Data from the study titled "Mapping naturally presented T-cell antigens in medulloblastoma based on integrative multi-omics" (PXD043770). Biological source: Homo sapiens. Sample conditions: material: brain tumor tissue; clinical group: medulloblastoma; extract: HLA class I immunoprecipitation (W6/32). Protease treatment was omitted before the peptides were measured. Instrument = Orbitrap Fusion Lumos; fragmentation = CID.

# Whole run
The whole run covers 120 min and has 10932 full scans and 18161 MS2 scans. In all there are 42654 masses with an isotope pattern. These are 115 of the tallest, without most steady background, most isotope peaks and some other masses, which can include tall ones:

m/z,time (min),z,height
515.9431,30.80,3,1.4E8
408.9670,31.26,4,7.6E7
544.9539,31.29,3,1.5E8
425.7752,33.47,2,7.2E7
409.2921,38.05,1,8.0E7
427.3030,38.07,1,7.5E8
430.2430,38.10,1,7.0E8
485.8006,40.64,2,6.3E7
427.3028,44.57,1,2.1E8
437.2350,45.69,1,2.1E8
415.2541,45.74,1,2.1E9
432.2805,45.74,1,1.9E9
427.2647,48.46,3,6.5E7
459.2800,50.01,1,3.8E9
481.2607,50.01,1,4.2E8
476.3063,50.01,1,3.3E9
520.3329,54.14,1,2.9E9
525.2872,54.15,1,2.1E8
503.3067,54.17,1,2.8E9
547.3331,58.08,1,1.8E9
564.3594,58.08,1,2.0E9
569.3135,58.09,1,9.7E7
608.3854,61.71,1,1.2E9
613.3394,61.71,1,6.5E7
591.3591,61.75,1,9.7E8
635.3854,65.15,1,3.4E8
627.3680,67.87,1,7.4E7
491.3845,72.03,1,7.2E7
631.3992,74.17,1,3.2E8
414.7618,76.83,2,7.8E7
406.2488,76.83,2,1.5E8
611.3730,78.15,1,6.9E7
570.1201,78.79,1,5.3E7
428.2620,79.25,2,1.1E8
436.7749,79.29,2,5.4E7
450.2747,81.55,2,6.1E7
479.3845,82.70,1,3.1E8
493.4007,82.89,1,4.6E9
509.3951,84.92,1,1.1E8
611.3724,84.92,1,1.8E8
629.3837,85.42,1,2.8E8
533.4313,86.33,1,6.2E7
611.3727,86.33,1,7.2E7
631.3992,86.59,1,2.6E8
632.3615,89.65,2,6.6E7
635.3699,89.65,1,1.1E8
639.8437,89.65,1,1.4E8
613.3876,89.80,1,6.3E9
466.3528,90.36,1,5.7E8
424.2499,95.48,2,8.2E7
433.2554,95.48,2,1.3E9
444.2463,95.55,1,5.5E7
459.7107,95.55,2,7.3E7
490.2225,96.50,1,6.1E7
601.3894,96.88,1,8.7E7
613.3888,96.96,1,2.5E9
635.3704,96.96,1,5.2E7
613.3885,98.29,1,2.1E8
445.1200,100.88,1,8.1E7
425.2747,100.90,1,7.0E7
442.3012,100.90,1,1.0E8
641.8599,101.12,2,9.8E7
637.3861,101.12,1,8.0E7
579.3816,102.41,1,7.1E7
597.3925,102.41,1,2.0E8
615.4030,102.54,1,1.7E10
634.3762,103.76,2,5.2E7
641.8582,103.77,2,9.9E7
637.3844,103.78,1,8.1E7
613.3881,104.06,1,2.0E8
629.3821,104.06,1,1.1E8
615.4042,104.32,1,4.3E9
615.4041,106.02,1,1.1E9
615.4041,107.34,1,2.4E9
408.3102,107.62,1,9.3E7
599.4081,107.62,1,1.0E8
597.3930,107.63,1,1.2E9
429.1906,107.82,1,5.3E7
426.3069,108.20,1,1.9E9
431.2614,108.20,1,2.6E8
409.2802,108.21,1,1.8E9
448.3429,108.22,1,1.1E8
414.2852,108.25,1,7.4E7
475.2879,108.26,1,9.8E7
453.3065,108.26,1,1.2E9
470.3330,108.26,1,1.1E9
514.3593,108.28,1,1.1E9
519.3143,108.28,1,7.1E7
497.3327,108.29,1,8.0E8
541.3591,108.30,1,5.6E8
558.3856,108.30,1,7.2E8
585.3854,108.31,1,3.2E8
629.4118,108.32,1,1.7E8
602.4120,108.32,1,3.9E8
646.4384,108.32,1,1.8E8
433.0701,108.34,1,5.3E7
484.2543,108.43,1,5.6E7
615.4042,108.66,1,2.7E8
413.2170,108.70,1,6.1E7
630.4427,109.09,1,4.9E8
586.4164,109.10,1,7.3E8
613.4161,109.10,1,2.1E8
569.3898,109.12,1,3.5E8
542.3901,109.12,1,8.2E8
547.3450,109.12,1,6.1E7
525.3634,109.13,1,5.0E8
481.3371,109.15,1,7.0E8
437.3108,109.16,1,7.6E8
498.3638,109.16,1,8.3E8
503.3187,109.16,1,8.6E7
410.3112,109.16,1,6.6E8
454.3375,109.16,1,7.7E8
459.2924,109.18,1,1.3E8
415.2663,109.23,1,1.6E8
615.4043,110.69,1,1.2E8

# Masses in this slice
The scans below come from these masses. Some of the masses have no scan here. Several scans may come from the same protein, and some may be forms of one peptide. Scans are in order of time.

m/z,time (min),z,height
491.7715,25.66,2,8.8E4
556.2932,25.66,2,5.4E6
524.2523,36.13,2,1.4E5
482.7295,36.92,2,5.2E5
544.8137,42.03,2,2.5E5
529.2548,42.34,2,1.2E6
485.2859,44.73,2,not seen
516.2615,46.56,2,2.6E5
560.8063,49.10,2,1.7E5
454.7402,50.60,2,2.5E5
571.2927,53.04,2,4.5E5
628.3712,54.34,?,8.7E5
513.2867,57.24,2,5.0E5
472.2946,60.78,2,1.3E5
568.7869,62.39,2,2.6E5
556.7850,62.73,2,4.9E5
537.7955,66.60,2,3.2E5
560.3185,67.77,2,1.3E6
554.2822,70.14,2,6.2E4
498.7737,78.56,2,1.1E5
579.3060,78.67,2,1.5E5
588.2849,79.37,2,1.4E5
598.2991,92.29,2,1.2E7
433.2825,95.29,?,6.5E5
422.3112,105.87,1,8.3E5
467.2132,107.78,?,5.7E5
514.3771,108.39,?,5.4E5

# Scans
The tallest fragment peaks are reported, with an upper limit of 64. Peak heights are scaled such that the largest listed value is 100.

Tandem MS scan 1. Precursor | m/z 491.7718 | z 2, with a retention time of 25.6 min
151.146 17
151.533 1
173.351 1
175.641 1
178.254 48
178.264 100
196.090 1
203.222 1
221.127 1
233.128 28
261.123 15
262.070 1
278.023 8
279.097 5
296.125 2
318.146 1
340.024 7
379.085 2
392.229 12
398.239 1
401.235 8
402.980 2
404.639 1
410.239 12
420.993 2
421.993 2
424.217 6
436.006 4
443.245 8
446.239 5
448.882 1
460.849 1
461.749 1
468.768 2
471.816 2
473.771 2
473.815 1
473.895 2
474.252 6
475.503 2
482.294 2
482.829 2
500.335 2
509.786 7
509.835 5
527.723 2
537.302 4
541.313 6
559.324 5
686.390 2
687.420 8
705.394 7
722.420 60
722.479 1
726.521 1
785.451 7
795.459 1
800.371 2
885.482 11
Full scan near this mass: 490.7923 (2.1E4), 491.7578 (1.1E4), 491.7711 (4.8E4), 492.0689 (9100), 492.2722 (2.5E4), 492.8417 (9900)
Candidate sequences:
  PYGKIKNY | secure
Labelled peaks: 722.420 is y6 | 233.128 is a2 | 261.123 is b2 | 392.229 is b7-H2O++ | 885.482 is y7 | 401.235 is b7++ | 687.420 is b6 | 443.245 is y7++ | 705.394 is y6-NH3 | 541.313 is b5-H2O | 424.217 is y3 | 559.324 is b5 | 279.097 is y2-NH3 | 446.239 is b4 | 537.302 is y4 | 296.125 is y2 | 318.146 is b3

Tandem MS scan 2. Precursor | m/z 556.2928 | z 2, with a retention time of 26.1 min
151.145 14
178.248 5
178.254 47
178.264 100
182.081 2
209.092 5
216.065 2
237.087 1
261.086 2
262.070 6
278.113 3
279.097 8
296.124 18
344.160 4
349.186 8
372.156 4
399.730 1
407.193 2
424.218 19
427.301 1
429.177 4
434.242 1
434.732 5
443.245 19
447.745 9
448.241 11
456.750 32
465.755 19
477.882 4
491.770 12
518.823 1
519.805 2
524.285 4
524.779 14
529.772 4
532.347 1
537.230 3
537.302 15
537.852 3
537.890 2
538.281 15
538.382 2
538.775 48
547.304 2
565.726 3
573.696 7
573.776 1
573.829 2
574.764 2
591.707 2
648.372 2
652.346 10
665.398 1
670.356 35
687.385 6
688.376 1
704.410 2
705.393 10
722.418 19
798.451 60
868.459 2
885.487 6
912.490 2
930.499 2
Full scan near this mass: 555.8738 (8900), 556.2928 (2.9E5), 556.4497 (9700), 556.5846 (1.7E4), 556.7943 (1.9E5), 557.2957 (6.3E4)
Compared with scan 1, this peptide measures about 129.04 Da heavier. Recurring here: that scan's y2, y3, y4, y6, y7 and y7++. Moved by the same mass, divided by the ion's charge: scan 1's b7++ to 465.755 (b8++ here).
Candidate sequences:
  EPYGKIKNY | secure
Labelled peaks: 798.451 is b7-H2O | 670.356 is b6-H2O | 456.750 is b8-H2O++ | 465.755 is b8++ | 424.218 is y3 | 443.245 is y7++ | 722.418 is y6 | 296.124 is y2 | 537.302 is y4 | 491.770 is y8++ | 705.393 is y6-NH3 | 279.097 is y2-NH3 | 349.186 is int(YGK) | 885.487 is y7 | 434.732 is y7-NH3++ | 209.092 is b2-H2O | 372.156 is b3-H2O | 429.177 is b4-H2O | 278.113 is y2-H2O | 868.459 is y7-NH3 | 648.372 is y5-NH3 | 407.193 is y3-NH3 | 912.490 is b8-H2O | 930.499 is b8 | 182.081 is y1 | 427.301 is int(GKIK) | 399.730 is b7-H2O++ | 665.398 is y5

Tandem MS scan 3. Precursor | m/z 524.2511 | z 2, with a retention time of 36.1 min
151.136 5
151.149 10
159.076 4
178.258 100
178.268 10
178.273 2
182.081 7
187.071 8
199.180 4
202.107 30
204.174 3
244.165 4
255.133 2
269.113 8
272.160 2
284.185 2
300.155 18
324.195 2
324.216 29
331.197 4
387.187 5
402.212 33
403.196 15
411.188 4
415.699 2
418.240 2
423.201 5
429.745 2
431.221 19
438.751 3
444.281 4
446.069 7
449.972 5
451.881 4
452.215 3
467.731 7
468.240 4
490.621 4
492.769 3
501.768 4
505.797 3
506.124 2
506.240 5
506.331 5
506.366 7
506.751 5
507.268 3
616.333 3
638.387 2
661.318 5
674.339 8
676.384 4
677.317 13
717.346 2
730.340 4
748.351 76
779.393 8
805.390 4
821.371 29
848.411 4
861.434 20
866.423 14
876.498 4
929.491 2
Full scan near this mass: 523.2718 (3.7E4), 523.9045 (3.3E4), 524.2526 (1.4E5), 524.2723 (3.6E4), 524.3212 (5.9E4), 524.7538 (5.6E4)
Candidate sequences:
  DAISKTYSY | secure
Labelled peaks: 748.351 is y6 | 861.434 is y7 | 431.221 is y7++ | 300.155 is b3 | 866.423 is b8 | 269.113 is y2 | 779.393 is b7 | 187.071 is b2 | 182.081 is y1 | 661.318 is y5 | 387.187 is b4 | 159.076 is a2 | 848.411 is b8-H2O | 730.340 is y6-H2O | 616.333 is b6 | 272.160 is a3

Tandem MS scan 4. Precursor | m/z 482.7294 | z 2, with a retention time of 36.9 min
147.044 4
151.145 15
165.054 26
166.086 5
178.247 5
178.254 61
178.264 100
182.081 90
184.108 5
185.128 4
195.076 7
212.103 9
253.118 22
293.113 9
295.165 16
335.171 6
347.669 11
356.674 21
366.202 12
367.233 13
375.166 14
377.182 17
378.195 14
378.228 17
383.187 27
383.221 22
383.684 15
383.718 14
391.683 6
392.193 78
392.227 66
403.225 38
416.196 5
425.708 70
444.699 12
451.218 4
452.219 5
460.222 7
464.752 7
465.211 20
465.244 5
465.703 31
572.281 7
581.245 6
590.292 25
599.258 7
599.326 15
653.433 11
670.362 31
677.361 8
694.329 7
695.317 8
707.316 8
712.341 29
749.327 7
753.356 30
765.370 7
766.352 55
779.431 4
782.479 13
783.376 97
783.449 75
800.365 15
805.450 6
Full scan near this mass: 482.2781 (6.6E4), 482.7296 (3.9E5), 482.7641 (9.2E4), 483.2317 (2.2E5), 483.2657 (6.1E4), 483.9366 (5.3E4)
Candidate sequences:
  NPYSHLAY | secure
Labelled peaks: 783.376 is b7 | 182.081 is y1 | 392.193 is b7++ | 425.708 is y7++ | 766.352 is b7-NH3 | 753.356 is y6 | 712.341 is b6 | 383.187 is b7-H2O++ | 590.292 is y5 | 253.118 is y2 | 356.674 is b6++ | 377.182 is y6++ | 375.166 is b3 | 366.202 is y3 | 347.669 is b6-H2O++ | 212.103 is b2 | 695.317 is b6-NH3 | 572.281 is y5-H2O | 599.258 is b5 | 765.370 is b7-H2O | 694.329 is b6-H2O | 195.076 is b2-NH3 | 581.245 is b5-H2O | 184.108 is a2 | 185.128 is int(LA)

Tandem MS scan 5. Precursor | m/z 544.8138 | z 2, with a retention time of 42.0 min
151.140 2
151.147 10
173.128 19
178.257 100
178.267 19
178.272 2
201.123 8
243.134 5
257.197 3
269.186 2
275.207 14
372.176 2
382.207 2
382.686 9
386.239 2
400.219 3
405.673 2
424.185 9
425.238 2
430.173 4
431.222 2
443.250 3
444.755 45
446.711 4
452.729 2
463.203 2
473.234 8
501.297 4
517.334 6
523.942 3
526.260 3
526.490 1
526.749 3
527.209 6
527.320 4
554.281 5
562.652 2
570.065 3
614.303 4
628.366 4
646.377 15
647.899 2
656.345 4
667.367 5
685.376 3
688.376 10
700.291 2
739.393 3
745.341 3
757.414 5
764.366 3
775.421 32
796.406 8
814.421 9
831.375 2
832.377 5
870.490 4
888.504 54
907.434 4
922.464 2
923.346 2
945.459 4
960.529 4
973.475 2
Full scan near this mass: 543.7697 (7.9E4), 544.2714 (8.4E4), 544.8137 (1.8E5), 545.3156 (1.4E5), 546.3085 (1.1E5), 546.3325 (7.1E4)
Candidate sequences:
  SIIEELEKK | secure
Labelled peaks: 888.504 is y7 | 444.755 is y7++ | 775.421 is y6 | 173.128 is a2 | 646.377 is y5 | 275.207 is y2 | 814.421 is b7 | 201.123 is b2 | 796.406 is b7-H2O | 517.334 is y4 | 667.367 is b6-H2O | 243.134 is int(IE) | 554.281 is b5-H2O | 757.414 is y6-H2O | 501.297 is y8++ | 628.366 is y5-H2O | 870.490 is y7-H2O | 257.197 is y2-H2O | 685.376 is b6 | 443.250 is b4 | 425.238 is b4-H2O | 372.176 is int(IEE) | 386.239 is y3-H2O

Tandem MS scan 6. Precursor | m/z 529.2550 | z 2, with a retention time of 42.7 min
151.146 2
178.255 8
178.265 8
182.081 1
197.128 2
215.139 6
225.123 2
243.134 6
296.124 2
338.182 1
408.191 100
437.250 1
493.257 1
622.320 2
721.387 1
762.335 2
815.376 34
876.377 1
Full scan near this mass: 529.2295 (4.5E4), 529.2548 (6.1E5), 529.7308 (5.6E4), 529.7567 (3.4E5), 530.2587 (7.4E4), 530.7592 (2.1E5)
Candidate sequences:
  EIPGKFM(+15.99)GY | probable
Labelled peaks: 408.191 is y7++ | 815.376 is y7 | 215.139 is a2 | 243.134 is b2 | 225.123 is b2-H2O | 182.081 is y1

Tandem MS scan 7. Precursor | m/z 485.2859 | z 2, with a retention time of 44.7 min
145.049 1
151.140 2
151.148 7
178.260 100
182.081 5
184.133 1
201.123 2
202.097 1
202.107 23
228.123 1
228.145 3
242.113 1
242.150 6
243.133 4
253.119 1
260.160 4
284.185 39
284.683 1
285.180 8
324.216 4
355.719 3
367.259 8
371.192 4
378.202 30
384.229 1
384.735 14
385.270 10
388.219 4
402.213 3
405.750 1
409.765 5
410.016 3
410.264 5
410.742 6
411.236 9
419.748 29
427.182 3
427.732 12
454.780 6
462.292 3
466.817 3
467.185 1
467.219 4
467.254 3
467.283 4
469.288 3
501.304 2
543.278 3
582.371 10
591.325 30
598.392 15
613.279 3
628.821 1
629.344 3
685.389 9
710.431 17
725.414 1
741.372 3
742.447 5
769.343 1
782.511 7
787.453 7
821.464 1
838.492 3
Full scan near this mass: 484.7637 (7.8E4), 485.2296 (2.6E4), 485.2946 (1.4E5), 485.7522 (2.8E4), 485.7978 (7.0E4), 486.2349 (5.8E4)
Candidate sequences: none found

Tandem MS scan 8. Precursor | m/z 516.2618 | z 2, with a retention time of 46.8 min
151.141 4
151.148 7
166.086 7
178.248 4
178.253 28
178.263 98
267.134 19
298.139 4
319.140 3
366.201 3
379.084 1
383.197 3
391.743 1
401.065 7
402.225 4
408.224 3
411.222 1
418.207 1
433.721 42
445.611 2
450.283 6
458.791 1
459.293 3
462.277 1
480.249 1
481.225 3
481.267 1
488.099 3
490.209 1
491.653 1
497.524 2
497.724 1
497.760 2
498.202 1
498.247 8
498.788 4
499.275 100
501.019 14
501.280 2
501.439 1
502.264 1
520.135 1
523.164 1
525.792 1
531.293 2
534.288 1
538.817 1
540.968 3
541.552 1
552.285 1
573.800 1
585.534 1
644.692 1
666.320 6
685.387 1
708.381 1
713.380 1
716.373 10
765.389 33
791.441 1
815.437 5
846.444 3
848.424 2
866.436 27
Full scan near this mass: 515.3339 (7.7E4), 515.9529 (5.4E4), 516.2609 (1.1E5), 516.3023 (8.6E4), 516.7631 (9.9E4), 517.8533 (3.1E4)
Candidate sequences:
  SVEHVNVTF | probable
Labelled peaks: 433.721 is b8++ | 765.389 is b7 | 866.436 is b8 | 267.134 is y2 | 716.373 is y6 | 166.086 is y1 | 666.320 is b6 | 298.139 is b3-H2O | 383.197 is b7++ | 366.201 is y3 | 848.424 is b8-H2O | 480.249 is y4
Further peaks fit a co-eluting peptide: DTVGQIVHY (2+), giving 319.140 is y2 | 418.207 is y3 | 531.293 is y4 | 713.380 is b7 | 815.437 is y7

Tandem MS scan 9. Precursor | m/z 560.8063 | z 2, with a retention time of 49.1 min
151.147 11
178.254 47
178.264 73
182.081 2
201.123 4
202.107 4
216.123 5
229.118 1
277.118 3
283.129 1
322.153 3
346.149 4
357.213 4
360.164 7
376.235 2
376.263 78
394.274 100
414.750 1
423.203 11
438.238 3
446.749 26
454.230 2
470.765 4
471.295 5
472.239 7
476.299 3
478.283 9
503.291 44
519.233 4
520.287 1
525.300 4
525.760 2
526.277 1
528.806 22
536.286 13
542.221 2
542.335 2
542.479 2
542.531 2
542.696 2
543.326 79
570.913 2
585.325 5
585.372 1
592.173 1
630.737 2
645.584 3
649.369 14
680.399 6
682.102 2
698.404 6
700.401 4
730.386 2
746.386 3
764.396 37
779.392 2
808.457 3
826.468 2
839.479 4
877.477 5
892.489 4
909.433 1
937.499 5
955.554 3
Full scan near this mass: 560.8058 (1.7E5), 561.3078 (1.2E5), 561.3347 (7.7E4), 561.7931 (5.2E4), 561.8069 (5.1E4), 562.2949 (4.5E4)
Candidate sequences:
  DLKDLITRM(+15.99) | secure
Labelled peaks: 503.291 is y8++ | 764.396 is y6 | 446.749 is y7++ | 528.806 is precursor-CH4SO++ | 649.369 is y5 | 536.286 is y4 | 423.203 is y3 | 478.283 is b8++ | 472.239 is b4 | 698.404 is b6 | 680.399 is b6-H2O | 585.325 is b5 | 471.295 is y8-CH4SO++ | 892.489 is y7 | 700.401 is y6-CH4SO | 357.213 is b3 | 201.123 is a2 | 746.386 is y6-H2O | 955.554 is b8 | 438.238 is y7-NH3++ | 322.153 is y2 | 454.230 is b4-H2O | 414.750 is y7-CH4SO++ | 229.118 is b2 | 585.372 is y5-CH4SO

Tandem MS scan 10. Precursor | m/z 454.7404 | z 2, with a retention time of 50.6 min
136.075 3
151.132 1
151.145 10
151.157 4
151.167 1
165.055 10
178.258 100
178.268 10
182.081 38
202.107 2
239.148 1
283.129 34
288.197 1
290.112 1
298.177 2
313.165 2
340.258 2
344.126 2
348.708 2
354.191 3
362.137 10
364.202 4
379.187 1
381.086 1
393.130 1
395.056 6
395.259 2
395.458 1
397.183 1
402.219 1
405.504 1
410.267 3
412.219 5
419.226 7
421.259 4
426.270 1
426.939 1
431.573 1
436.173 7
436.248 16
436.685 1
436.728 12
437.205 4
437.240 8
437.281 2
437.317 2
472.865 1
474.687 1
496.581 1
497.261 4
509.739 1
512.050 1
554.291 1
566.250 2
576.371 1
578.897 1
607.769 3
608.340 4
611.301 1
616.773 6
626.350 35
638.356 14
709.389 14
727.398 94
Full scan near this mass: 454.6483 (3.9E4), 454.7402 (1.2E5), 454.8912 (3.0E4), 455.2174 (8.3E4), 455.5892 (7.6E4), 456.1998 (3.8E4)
Candidate sequences:
  SPIGGTITY | secure
Labelled peaks: 727.398 is b8 | 182.081 is y1 | 626.350 is b7 | 283.129 is y2 | 709.389 is b8-H2O | 412.219 is b5 | 497.261 is y4 | 608.340 is b7-H2O | 136.075 is immonium Y | 298.177 is b3 | 611.301 is y6

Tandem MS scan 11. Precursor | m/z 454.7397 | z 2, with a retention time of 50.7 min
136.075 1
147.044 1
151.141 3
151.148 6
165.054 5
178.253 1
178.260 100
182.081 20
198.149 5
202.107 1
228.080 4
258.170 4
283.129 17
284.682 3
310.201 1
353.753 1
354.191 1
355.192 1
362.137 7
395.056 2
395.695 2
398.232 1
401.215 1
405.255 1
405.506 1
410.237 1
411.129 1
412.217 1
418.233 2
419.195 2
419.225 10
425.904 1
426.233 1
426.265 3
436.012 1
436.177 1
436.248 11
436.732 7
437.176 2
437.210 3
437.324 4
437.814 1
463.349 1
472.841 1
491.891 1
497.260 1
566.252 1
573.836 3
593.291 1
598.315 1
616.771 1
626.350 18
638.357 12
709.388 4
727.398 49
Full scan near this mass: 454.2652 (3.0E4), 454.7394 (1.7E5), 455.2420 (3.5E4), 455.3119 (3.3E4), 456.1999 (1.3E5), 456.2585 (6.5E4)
The same precursor as scan 10 and at about the same time. Recurring here: that scan's b5, b7, b8, y1, y2 and y4.
Candidate sequences:
  SPIGGTITY | secure
Labelled peaks: 727.398 is b8 | 182.081 is y1 | 626.350 is b7 | 283.129 is y2 | 709.388 is b8-H2O | 426.233 is int(PIGGT) | 412.217 is b5 | 136.075 is immonium Y | 497.260 is y4 | 593.291 is y6-H2O

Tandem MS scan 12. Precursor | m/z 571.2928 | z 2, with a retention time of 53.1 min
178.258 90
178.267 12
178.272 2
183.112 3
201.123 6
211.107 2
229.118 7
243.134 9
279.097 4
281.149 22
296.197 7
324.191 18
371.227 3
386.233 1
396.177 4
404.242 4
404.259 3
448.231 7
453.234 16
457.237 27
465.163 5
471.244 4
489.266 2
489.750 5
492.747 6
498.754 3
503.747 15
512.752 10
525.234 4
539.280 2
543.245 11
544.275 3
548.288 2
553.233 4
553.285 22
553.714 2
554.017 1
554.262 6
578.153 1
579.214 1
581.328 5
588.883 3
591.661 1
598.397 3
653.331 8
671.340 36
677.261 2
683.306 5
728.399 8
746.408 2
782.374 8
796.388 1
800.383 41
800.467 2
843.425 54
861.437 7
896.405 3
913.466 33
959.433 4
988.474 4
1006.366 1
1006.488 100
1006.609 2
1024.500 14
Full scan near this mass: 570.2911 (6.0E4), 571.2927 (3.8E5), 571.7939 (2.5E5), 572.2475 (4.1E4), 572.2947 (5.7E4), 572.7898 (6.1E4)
Candidate sequences:
  EVIEKFDYV | secure
Labelled peaks: 1006.488 is b8-H2O | 843.425 is b7-H2O | 800.383 is y6 | 671.340 is y5 | 913.466 is y7 | 457.237 is y7++ | 281.149 is y2 | 324.191 is b3-H2O | 453.234 is b4-H2O | 503.747 is b8-H2O++ | 1024.500 is b8 | 543.245 is y4 | 512.752 is b8++ | 243.134 is int(IE) | 653.331 is y5-H2O | 728.399 is b6-H2O | 782.374 is y6-H2O | 448.231 is y7-H2O++ | 861.437 is b7 | 229.118 is b2 | 554.262 is int(KFDY) | 201.123 is a2 | 581.328 is b5-H2O | 471.244 is b4 | 396.177 is y3 | 525.234 is y4-H2O | 279.097 is int(DY) | 371.227 is int(IEK) | 211.107 is b2-H2O | 746.408 is b6

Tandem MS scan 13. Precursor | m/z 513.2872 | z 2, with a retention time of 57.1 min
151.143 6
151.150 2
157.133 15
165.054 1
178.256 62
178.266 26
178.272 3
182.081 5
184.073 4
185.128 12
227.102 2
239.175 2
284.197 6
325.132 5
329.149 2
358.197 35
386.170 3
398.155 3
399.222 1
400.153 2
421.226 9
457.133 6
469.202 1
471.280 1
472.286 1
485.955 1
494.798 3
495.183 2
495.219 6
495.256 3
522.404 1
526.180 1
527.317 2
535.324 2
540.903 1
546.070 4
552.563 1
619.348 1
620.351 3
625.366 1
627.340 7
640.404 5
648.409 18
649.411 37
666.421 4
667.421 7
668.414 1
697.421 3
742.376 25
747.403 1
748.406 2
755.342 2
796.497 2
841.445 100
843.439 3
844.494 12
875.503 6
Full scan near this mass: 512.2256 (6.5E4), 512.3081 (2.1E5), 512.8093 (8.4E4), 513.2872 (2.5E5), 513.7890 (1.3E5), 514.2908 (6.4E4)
Candidate sequences:
  AIVDKIGFY | secure
Labelled peaks: 841.445 is y7 | 742.376 is y6 | 157.133 is a2 | 844.494 is b8 | 185.128 is b2 | 421.226 is y7++ | 284.197 is b3 | 182.081 is y1 | 640.404 is b6 | 697.421 is b7 | 386.170 is y3 | 329.149 is y2 | 527.317 is b5 | 399.222 is b4
Further peaks fit a co-eluting peptide: GVIGGQLAM(+15.99)Y (2+), giving 400.153 is y3 | 625.366 is b7 | 755.342 is y7 | 843.439 is b9

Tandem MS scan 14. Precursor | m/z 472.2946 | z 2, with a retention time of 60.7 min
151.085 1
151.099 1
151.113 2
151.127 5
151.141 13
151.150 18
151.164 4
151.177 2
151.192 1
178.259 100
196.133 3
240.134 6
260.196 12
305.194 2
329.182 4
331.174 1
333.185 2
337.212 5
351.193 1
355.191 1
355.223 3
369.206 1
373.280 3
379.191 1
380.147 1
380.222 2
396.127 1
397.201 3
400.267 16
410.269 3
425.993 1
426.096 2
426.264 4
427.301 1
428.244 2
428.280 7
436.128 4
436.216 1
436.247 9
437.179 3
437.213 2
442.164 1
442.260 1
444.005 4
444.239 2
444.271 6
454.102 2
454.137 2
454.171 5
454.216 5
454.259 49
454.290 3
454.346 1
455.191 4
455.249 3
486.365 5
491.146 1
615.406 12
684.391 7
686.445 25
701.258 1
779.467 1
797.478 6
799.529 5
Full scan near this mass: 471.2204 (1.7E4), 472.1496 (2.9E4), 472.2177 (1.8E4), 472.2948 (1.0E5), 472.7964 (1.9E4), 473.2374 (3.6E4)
Candidate sequences:
  GSLAEILLK | secure
Labelled peaks: 686.445 is y6 | 400.267 is y7++ | 260.196 is y2 | 615.406 is y5 | 684.391 is b7 | 240.134 is b3-H2O | 797.478 is b8 | 486.365 is y4 | 799.529 is y7 | 329.182 is b4 | 373.280 is y3 | 779.467 is b8-H2O

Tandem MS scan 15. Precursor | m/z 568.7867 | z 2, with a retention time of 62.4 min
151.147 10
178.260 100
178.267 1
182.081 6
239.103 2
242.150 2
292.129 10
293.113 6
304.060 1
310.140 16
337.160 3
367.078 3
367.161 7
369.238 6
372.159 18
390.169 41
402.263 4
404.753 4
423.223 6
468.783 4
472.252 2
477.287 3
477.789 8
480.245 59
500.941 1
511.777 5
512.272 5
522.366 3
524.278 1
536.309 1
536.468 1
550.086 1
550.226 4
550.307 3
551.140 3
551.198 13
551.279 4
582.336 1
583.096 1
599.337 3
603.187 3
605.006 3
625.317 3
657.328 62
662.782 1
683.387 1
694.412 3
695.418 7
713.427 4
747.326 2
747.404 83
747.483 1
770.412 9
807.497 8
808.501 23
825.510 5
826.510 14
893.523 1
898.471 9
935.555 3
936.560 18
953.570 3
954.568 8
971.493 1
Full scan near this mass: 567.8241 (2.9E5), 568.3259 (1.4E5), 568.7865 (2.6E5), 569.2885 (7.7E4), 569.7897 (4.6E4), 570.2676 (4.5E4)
Candidate sequences:
  EIM(+15.99)PGLIQGY | secure
Labelled peaks: 747.404 is y7 | 657.328 is b6 | 480.245 is y4 | 390.169 is b3 | 372.159 is b3-H2O | 898.471 is b8 | 770.412 is b7 | 367.161 is y3 | 182.081 is y1 | 242.150 is int(IQ) | 239.103 is y2
Further peaks fit a co-eluting peptide: EIKDILIQY (2+), giving 310.140 is y2 | 423.223 is y3 | 536.309 is y4 | 599.337 is b5 | 825.510 is b7 | 953.570 is b8

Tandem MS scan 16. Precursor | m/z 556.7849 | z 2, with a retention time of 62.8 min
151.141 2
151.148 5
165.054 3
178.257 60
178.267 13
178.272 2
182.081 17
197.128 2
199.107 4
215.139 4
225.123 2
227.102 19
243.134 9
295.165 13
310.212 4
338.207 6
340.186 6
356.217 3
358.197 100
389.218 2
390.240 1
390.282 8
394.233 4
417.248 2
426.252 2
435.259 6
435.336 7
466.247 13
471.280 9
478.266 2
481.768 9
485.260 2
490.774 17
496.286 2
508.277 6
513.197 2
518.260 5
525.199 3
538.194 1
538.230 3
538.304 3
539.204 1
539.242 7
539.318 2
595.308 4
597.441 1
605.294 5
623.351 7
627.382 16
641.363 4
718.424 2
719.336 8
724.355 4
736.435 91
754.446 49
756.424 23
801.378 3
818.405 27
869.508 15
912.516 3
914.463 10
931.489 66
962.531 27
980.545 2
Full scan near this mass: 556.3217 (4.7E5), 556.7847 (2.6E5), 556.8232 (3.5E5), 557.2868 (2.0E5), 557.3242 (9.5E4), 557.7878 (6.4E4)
Candidate sequences:
  FLQESNVLY | secure
Labelled peaks: 931.489 is b8 | 818.405 is b7 | 182.081 is y1 | 295.165 is y2 | 914.463 is b8-NH3 | 719.336 is b6 | 508.277 is y4 | 518.260 is b4 | 605.294 is b5 | 595.308 is y5 | 394.233 is y3 | 724.355 is y6 | 801.378 is b7-NH3 | 389.218 is b3
Further peaks fit a co-eluting peptide: ELIERIPEL (2+), giving 243.134 is b2 | 356.217 is b3 | 358.197 is y3 | 471.280 is y4 | 485.260 is b4 | 627.382 is y5 | 641.363 is b5 | 754.446 is b6 | 756.424 is y6 | 869.508 is y7 | 980.545 is b8

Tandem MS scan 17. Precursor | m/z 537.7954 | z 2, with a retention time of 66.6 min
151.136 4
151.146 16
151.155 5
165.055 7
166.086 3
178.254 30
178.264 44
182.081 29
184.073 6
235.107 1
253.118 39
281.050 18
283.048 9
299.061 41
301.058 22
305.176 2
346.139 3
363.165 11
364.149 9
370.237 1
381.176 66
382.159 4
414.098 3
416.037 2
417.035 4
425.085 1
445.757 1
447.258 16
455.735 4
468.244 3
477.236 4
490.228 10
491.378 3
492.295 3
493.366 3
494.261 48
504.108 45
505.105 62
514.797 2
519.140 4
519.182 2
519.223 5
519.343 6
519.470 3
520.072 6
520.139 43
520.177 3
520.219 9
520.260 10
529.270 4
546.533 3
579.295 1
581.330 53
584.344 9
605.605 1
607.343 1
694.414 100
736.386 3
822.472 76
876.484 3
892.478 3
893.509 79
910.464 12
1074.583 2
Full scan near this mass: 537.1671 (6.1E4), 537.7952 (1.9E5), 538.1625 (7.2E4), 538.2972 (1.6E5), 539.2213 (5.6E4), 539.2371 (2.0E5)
Candidate sequences:
  LPQELLQAY | secure
Labelled peaks: 694.414 is b6 | 893.509 is b8 | 822.472 is b7 | 381.176 is y3 | 581.330 is b5 | 494.261 is y4 | 253.118 is y2 | 182.081 is y1 | 363.165 is y3-H2O | 364.149 is y3-NH3 | 477.236 is y4-NH3 | 876.484 is b8-NH3 | 736.386 is y6 | 468.244 is b4 | 1074.583 is precursor | 607.343 is y5 | 235.107 is y2-H2O

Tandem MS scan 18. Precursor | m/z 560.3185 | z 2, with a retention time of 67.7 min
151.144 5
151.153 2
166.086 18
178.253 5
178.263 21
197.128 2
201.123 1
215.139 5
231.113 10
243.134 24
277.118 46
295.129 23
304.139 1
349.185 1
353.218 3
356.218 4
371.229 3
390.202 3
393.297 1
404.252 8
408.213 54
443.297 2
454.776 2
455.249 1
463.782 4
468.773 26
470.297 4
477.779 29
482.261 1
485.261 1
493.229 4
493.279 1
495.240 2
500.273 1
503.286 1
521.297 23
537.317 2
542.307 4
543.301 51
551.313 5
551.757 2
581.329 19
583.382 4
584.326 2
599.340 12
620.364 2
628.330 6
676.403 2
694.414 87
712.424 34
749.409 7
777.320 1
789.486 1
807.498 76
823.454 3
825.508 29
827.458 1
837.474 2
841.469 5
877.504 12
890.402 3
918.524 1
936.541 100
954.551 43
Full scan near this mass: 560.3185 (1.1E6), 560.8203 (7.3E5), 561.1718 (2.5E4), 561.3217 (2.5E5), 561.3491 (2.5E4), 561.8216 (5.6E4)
Candidate sequences:
  EIKEVILEF | secure
Labelled peaks: 936.541 is b8-H2O | 694.414 is b6-H2O | 807.498 is b7-H2O | 408.213 is y3 | 277.118 is y2-H2O | 954.551 is b8 | 712.424 is b6 | 477.779 is b8++ | 825.508 is b7 | 468.773 is b8-H2O++ | 243.134 is b2 | 295.129 is y2 | 521.297 is y4 | 581.329 is b5-H2O | 166.086 is y1 | 877.504 is y7 | 599.340 is b5 | 404.252 is b7-H2O++ | 749.409 is y6 | 551.313 is precursor-H2O++ | 215.139 is a2 | 356.218 is int(ILE) | 470.297 is int(IKEV) | 390.202 is y3-H2O | 353.218 is b3-H2O | 371.229 is b3 | 620.364 is y5 | 503.286 is y4-H2O | 482.261 is b4-H2O | 500.273 is b4

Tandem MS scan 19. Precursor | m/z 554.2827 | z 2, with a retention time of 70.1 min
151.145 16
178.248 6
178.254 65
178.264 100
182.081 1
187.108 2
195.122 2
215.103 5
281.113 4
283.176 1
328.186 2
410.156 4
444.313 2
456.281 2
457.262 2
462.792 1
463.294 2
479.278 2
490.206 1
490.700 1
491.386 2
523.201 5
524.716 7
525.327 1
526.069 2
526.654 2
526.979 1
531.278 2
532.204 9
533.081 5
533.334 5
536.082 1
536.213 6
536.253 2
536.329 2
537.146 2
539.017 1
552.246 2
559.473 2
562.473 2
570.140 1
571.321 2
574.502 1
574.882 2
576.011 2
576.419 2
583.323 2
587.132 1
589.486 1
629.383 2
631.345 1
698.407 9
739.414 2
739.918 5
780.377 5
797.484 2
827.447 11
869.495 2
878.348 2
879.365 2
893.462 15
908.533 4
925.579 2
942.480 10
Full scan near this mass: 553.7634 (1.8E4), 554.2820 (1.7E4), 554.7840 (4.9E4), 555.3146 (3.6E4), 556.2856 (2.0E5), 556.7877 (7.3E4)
Candidate sequences:
  DVIKEIEDF | secure
Labelled peaks: 893.462 is y7 | 827.447 is b7 | 942.480 is b8 | 698.407 is b6 | 780.377 is y6 | 215.103 is b2 | 281.113 is y2 | 410.156 is y3 | 187.108 is a2 | 456.281 is b4 | 328.186 is b3

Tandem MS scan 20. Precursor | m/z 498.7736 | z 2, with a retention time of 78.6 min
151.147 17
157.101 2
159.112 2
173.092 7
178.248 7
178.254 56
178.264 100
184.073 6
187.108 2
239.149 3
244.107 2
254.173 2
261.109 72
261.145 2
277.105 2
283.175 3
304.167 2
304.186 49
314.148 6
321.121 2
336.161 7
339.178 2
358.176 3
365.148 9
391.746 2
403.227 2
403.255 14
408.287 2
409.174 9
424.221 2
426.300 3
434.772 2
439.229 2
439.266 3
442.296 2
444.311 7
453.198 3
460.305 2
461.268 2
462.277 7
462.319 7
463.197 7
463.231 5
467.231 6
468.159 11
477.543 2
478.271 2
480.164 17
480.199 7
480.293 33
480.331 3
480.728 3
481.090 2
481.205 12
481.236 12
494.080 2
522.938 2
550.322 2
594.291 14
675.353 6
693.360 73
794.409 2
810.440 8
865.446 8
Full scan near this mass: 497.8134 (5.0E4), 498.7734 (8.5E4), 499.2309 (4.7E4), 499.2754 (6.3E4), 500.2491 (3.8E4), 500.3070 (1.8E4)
Candidate sequences:
  SVPYFVTAL | secure
Labelled peaks: 693.360 is b6 | 304.186 is y3 | 594.291 is b5 | 403.255 is y4 | 865.446 is b8 | 810.440 is y7 | 675.353 is b6-H2O | 159.112 is a2 | 794.409 is b7 | 187.108 is b2 | 550.322 is y5

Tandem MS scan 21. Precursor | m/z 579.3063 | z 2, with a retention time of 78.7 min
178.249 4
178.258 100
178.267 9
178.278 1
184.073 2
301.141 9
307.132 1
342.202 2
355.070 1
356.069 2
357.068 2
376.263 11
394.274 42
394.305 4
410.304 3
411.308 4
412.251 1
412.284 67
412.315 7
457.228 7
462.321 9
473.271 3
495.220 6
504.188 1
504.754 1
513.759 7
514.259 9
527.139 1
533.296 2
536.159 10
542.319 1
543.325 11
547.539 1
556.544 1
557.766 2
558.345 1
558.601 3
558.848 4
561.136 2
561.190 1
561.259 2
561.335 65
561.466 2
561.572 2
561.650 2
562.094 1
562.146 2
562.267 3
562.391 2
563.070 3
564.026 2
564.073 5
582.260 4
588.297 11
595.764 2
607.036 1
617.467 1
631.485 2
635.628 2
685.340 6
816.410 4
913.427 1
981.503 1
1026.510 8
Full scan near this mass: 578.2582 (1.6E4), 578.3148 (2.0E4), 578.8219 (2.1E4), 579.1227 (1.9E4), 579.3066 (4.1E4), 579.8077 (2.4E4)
Candidate sequences:
  EVIDLDGNGLL | probable
Labelled peaks: 588.297 is y6 | 1026.510 is b10 | 457.228 is b4 | 685.340 is b6 | 816.410 is y8 | 473.271 is y5 | 342.202 is b3 | 913.427 is b9

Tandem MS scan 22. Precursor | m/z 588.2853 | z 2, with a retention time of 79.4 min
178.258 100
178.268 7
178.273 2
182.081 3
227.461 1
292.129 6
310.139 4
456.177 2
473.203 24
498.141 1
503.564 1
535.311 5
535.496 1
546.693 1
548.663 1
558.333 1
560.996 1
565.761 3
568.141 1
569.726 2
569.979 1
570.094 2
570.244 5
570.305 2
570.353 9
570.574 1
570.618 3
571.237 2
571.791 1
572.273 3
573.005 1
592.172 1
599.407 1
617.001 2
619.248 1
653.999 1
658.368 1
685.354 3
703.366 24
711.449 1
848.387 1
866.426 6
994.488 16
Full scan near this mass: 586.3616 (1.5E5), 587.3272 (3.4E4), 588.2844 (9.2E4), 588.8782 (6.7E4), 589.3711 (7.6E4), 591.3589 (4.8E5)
Candidate sequences:
  EVVDFLYQY | secure
Labelled peaks: 473.203 is y3 | 703.366 is b6 | 994.488 is b8 | 292.129 is y2-H2O | 866.426 is b7 | 310.139 is y2 | 182.081 is y1 | 572.273 is b5-H2O | 685.354 is b6-H2O | 456.177 is y3-NH3 | 848.387 is y6

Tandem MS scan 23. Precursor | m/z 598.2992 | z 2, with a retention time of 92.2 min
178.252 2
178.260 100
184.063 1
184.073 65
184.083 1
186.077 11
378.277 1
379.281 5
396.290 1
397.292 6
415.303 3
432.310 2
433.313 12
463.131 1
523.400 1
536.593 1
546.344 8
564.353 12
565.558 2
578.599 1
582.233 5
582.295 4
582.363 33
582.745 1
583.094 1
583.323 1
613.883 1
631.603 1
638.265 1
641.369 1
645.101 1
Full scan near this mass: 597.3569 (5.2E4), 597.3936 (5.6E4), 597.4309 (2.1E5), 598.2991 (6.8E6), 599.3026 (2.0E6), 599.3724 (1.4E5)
Candidate sequences: no reliable match

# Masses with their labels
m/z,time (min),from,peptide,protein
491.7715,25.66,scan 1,PYGKIKNY,MATR3
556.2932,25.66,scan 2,EPYGKIKNY,MATR3
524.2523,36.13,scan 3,DAISKTYSY,RPS2
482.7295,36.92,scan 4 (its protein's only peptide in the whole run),NPYSHLAY,SMARCE1 (rests on one peptide)
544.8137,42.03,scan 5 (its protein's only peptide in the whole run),SIIEELEKK,ANGPT2 (rests on one peptide)
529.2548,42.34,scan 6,EIPGKFM(+15.99)GY,PIKFYVE
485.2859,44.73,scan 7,unlabelled,-
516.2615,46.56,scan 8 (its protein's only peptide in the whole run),SVEHVNVTF,TDRD6 (rests on one peptide)
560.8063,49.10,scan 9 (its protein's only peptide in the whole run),DLKDLITRM(+15.99),CAMKK2 (rests on one peptide)
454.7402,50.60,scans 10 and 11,SPIGGTITY,ADGRF5
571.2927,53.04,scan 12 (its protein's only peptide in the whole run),EVIEKFDYV,PMM1 (rests on one peptide)
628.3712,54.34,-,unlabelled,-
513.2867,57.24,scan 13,AIVDKIGFY,IPO7
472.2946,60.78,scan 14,GSLAEILLK,IPO7 (or a close relative)
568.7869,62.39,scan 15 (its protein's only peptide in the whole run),EIM(+15.99)PGLIQGY,CLASP2 (rests on one peptide)
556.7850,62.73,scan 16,FLQESNVLY,STAT3
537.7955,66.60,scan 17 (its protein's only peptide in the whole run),LPQELLQAY,HSD11B2 (rests on one peptide)
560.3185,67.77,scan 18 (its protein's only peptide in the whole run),EIKEVILEF,VPS13C (rests on one peptide)
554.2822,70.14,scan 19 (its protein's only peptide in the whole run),DVIKEIEDF,RANGAP1 (rests on one peptide)
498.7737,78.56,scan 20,SVPYFVTAL,TM6SF1
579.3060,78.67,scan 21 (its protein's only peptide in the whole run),EVIDLDGNGLL,EFCAB7 (rests on one peptide)
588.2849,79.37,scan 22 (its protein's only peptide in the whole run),EVVDFLYQY,JADE1 (rests on one peptide)
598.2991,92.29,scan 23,unlabelled,-
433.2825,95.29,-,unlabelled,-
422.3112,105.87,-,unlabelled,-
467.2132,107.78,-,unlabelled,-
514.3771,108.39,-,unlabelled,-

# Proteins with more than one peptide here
- Scans 1 and 2: 2 peptides of Matrin-3 (MATR3, P43243). These scans cover residues 518-526 of its 847 residues.
- Scans 13 and 14: 2 peptides of Importin-7 (IPO7, O95373). These scans cover residues 128-136 and 437-445 of its 1038 residues. 1 of the peptides could also come from a close relative.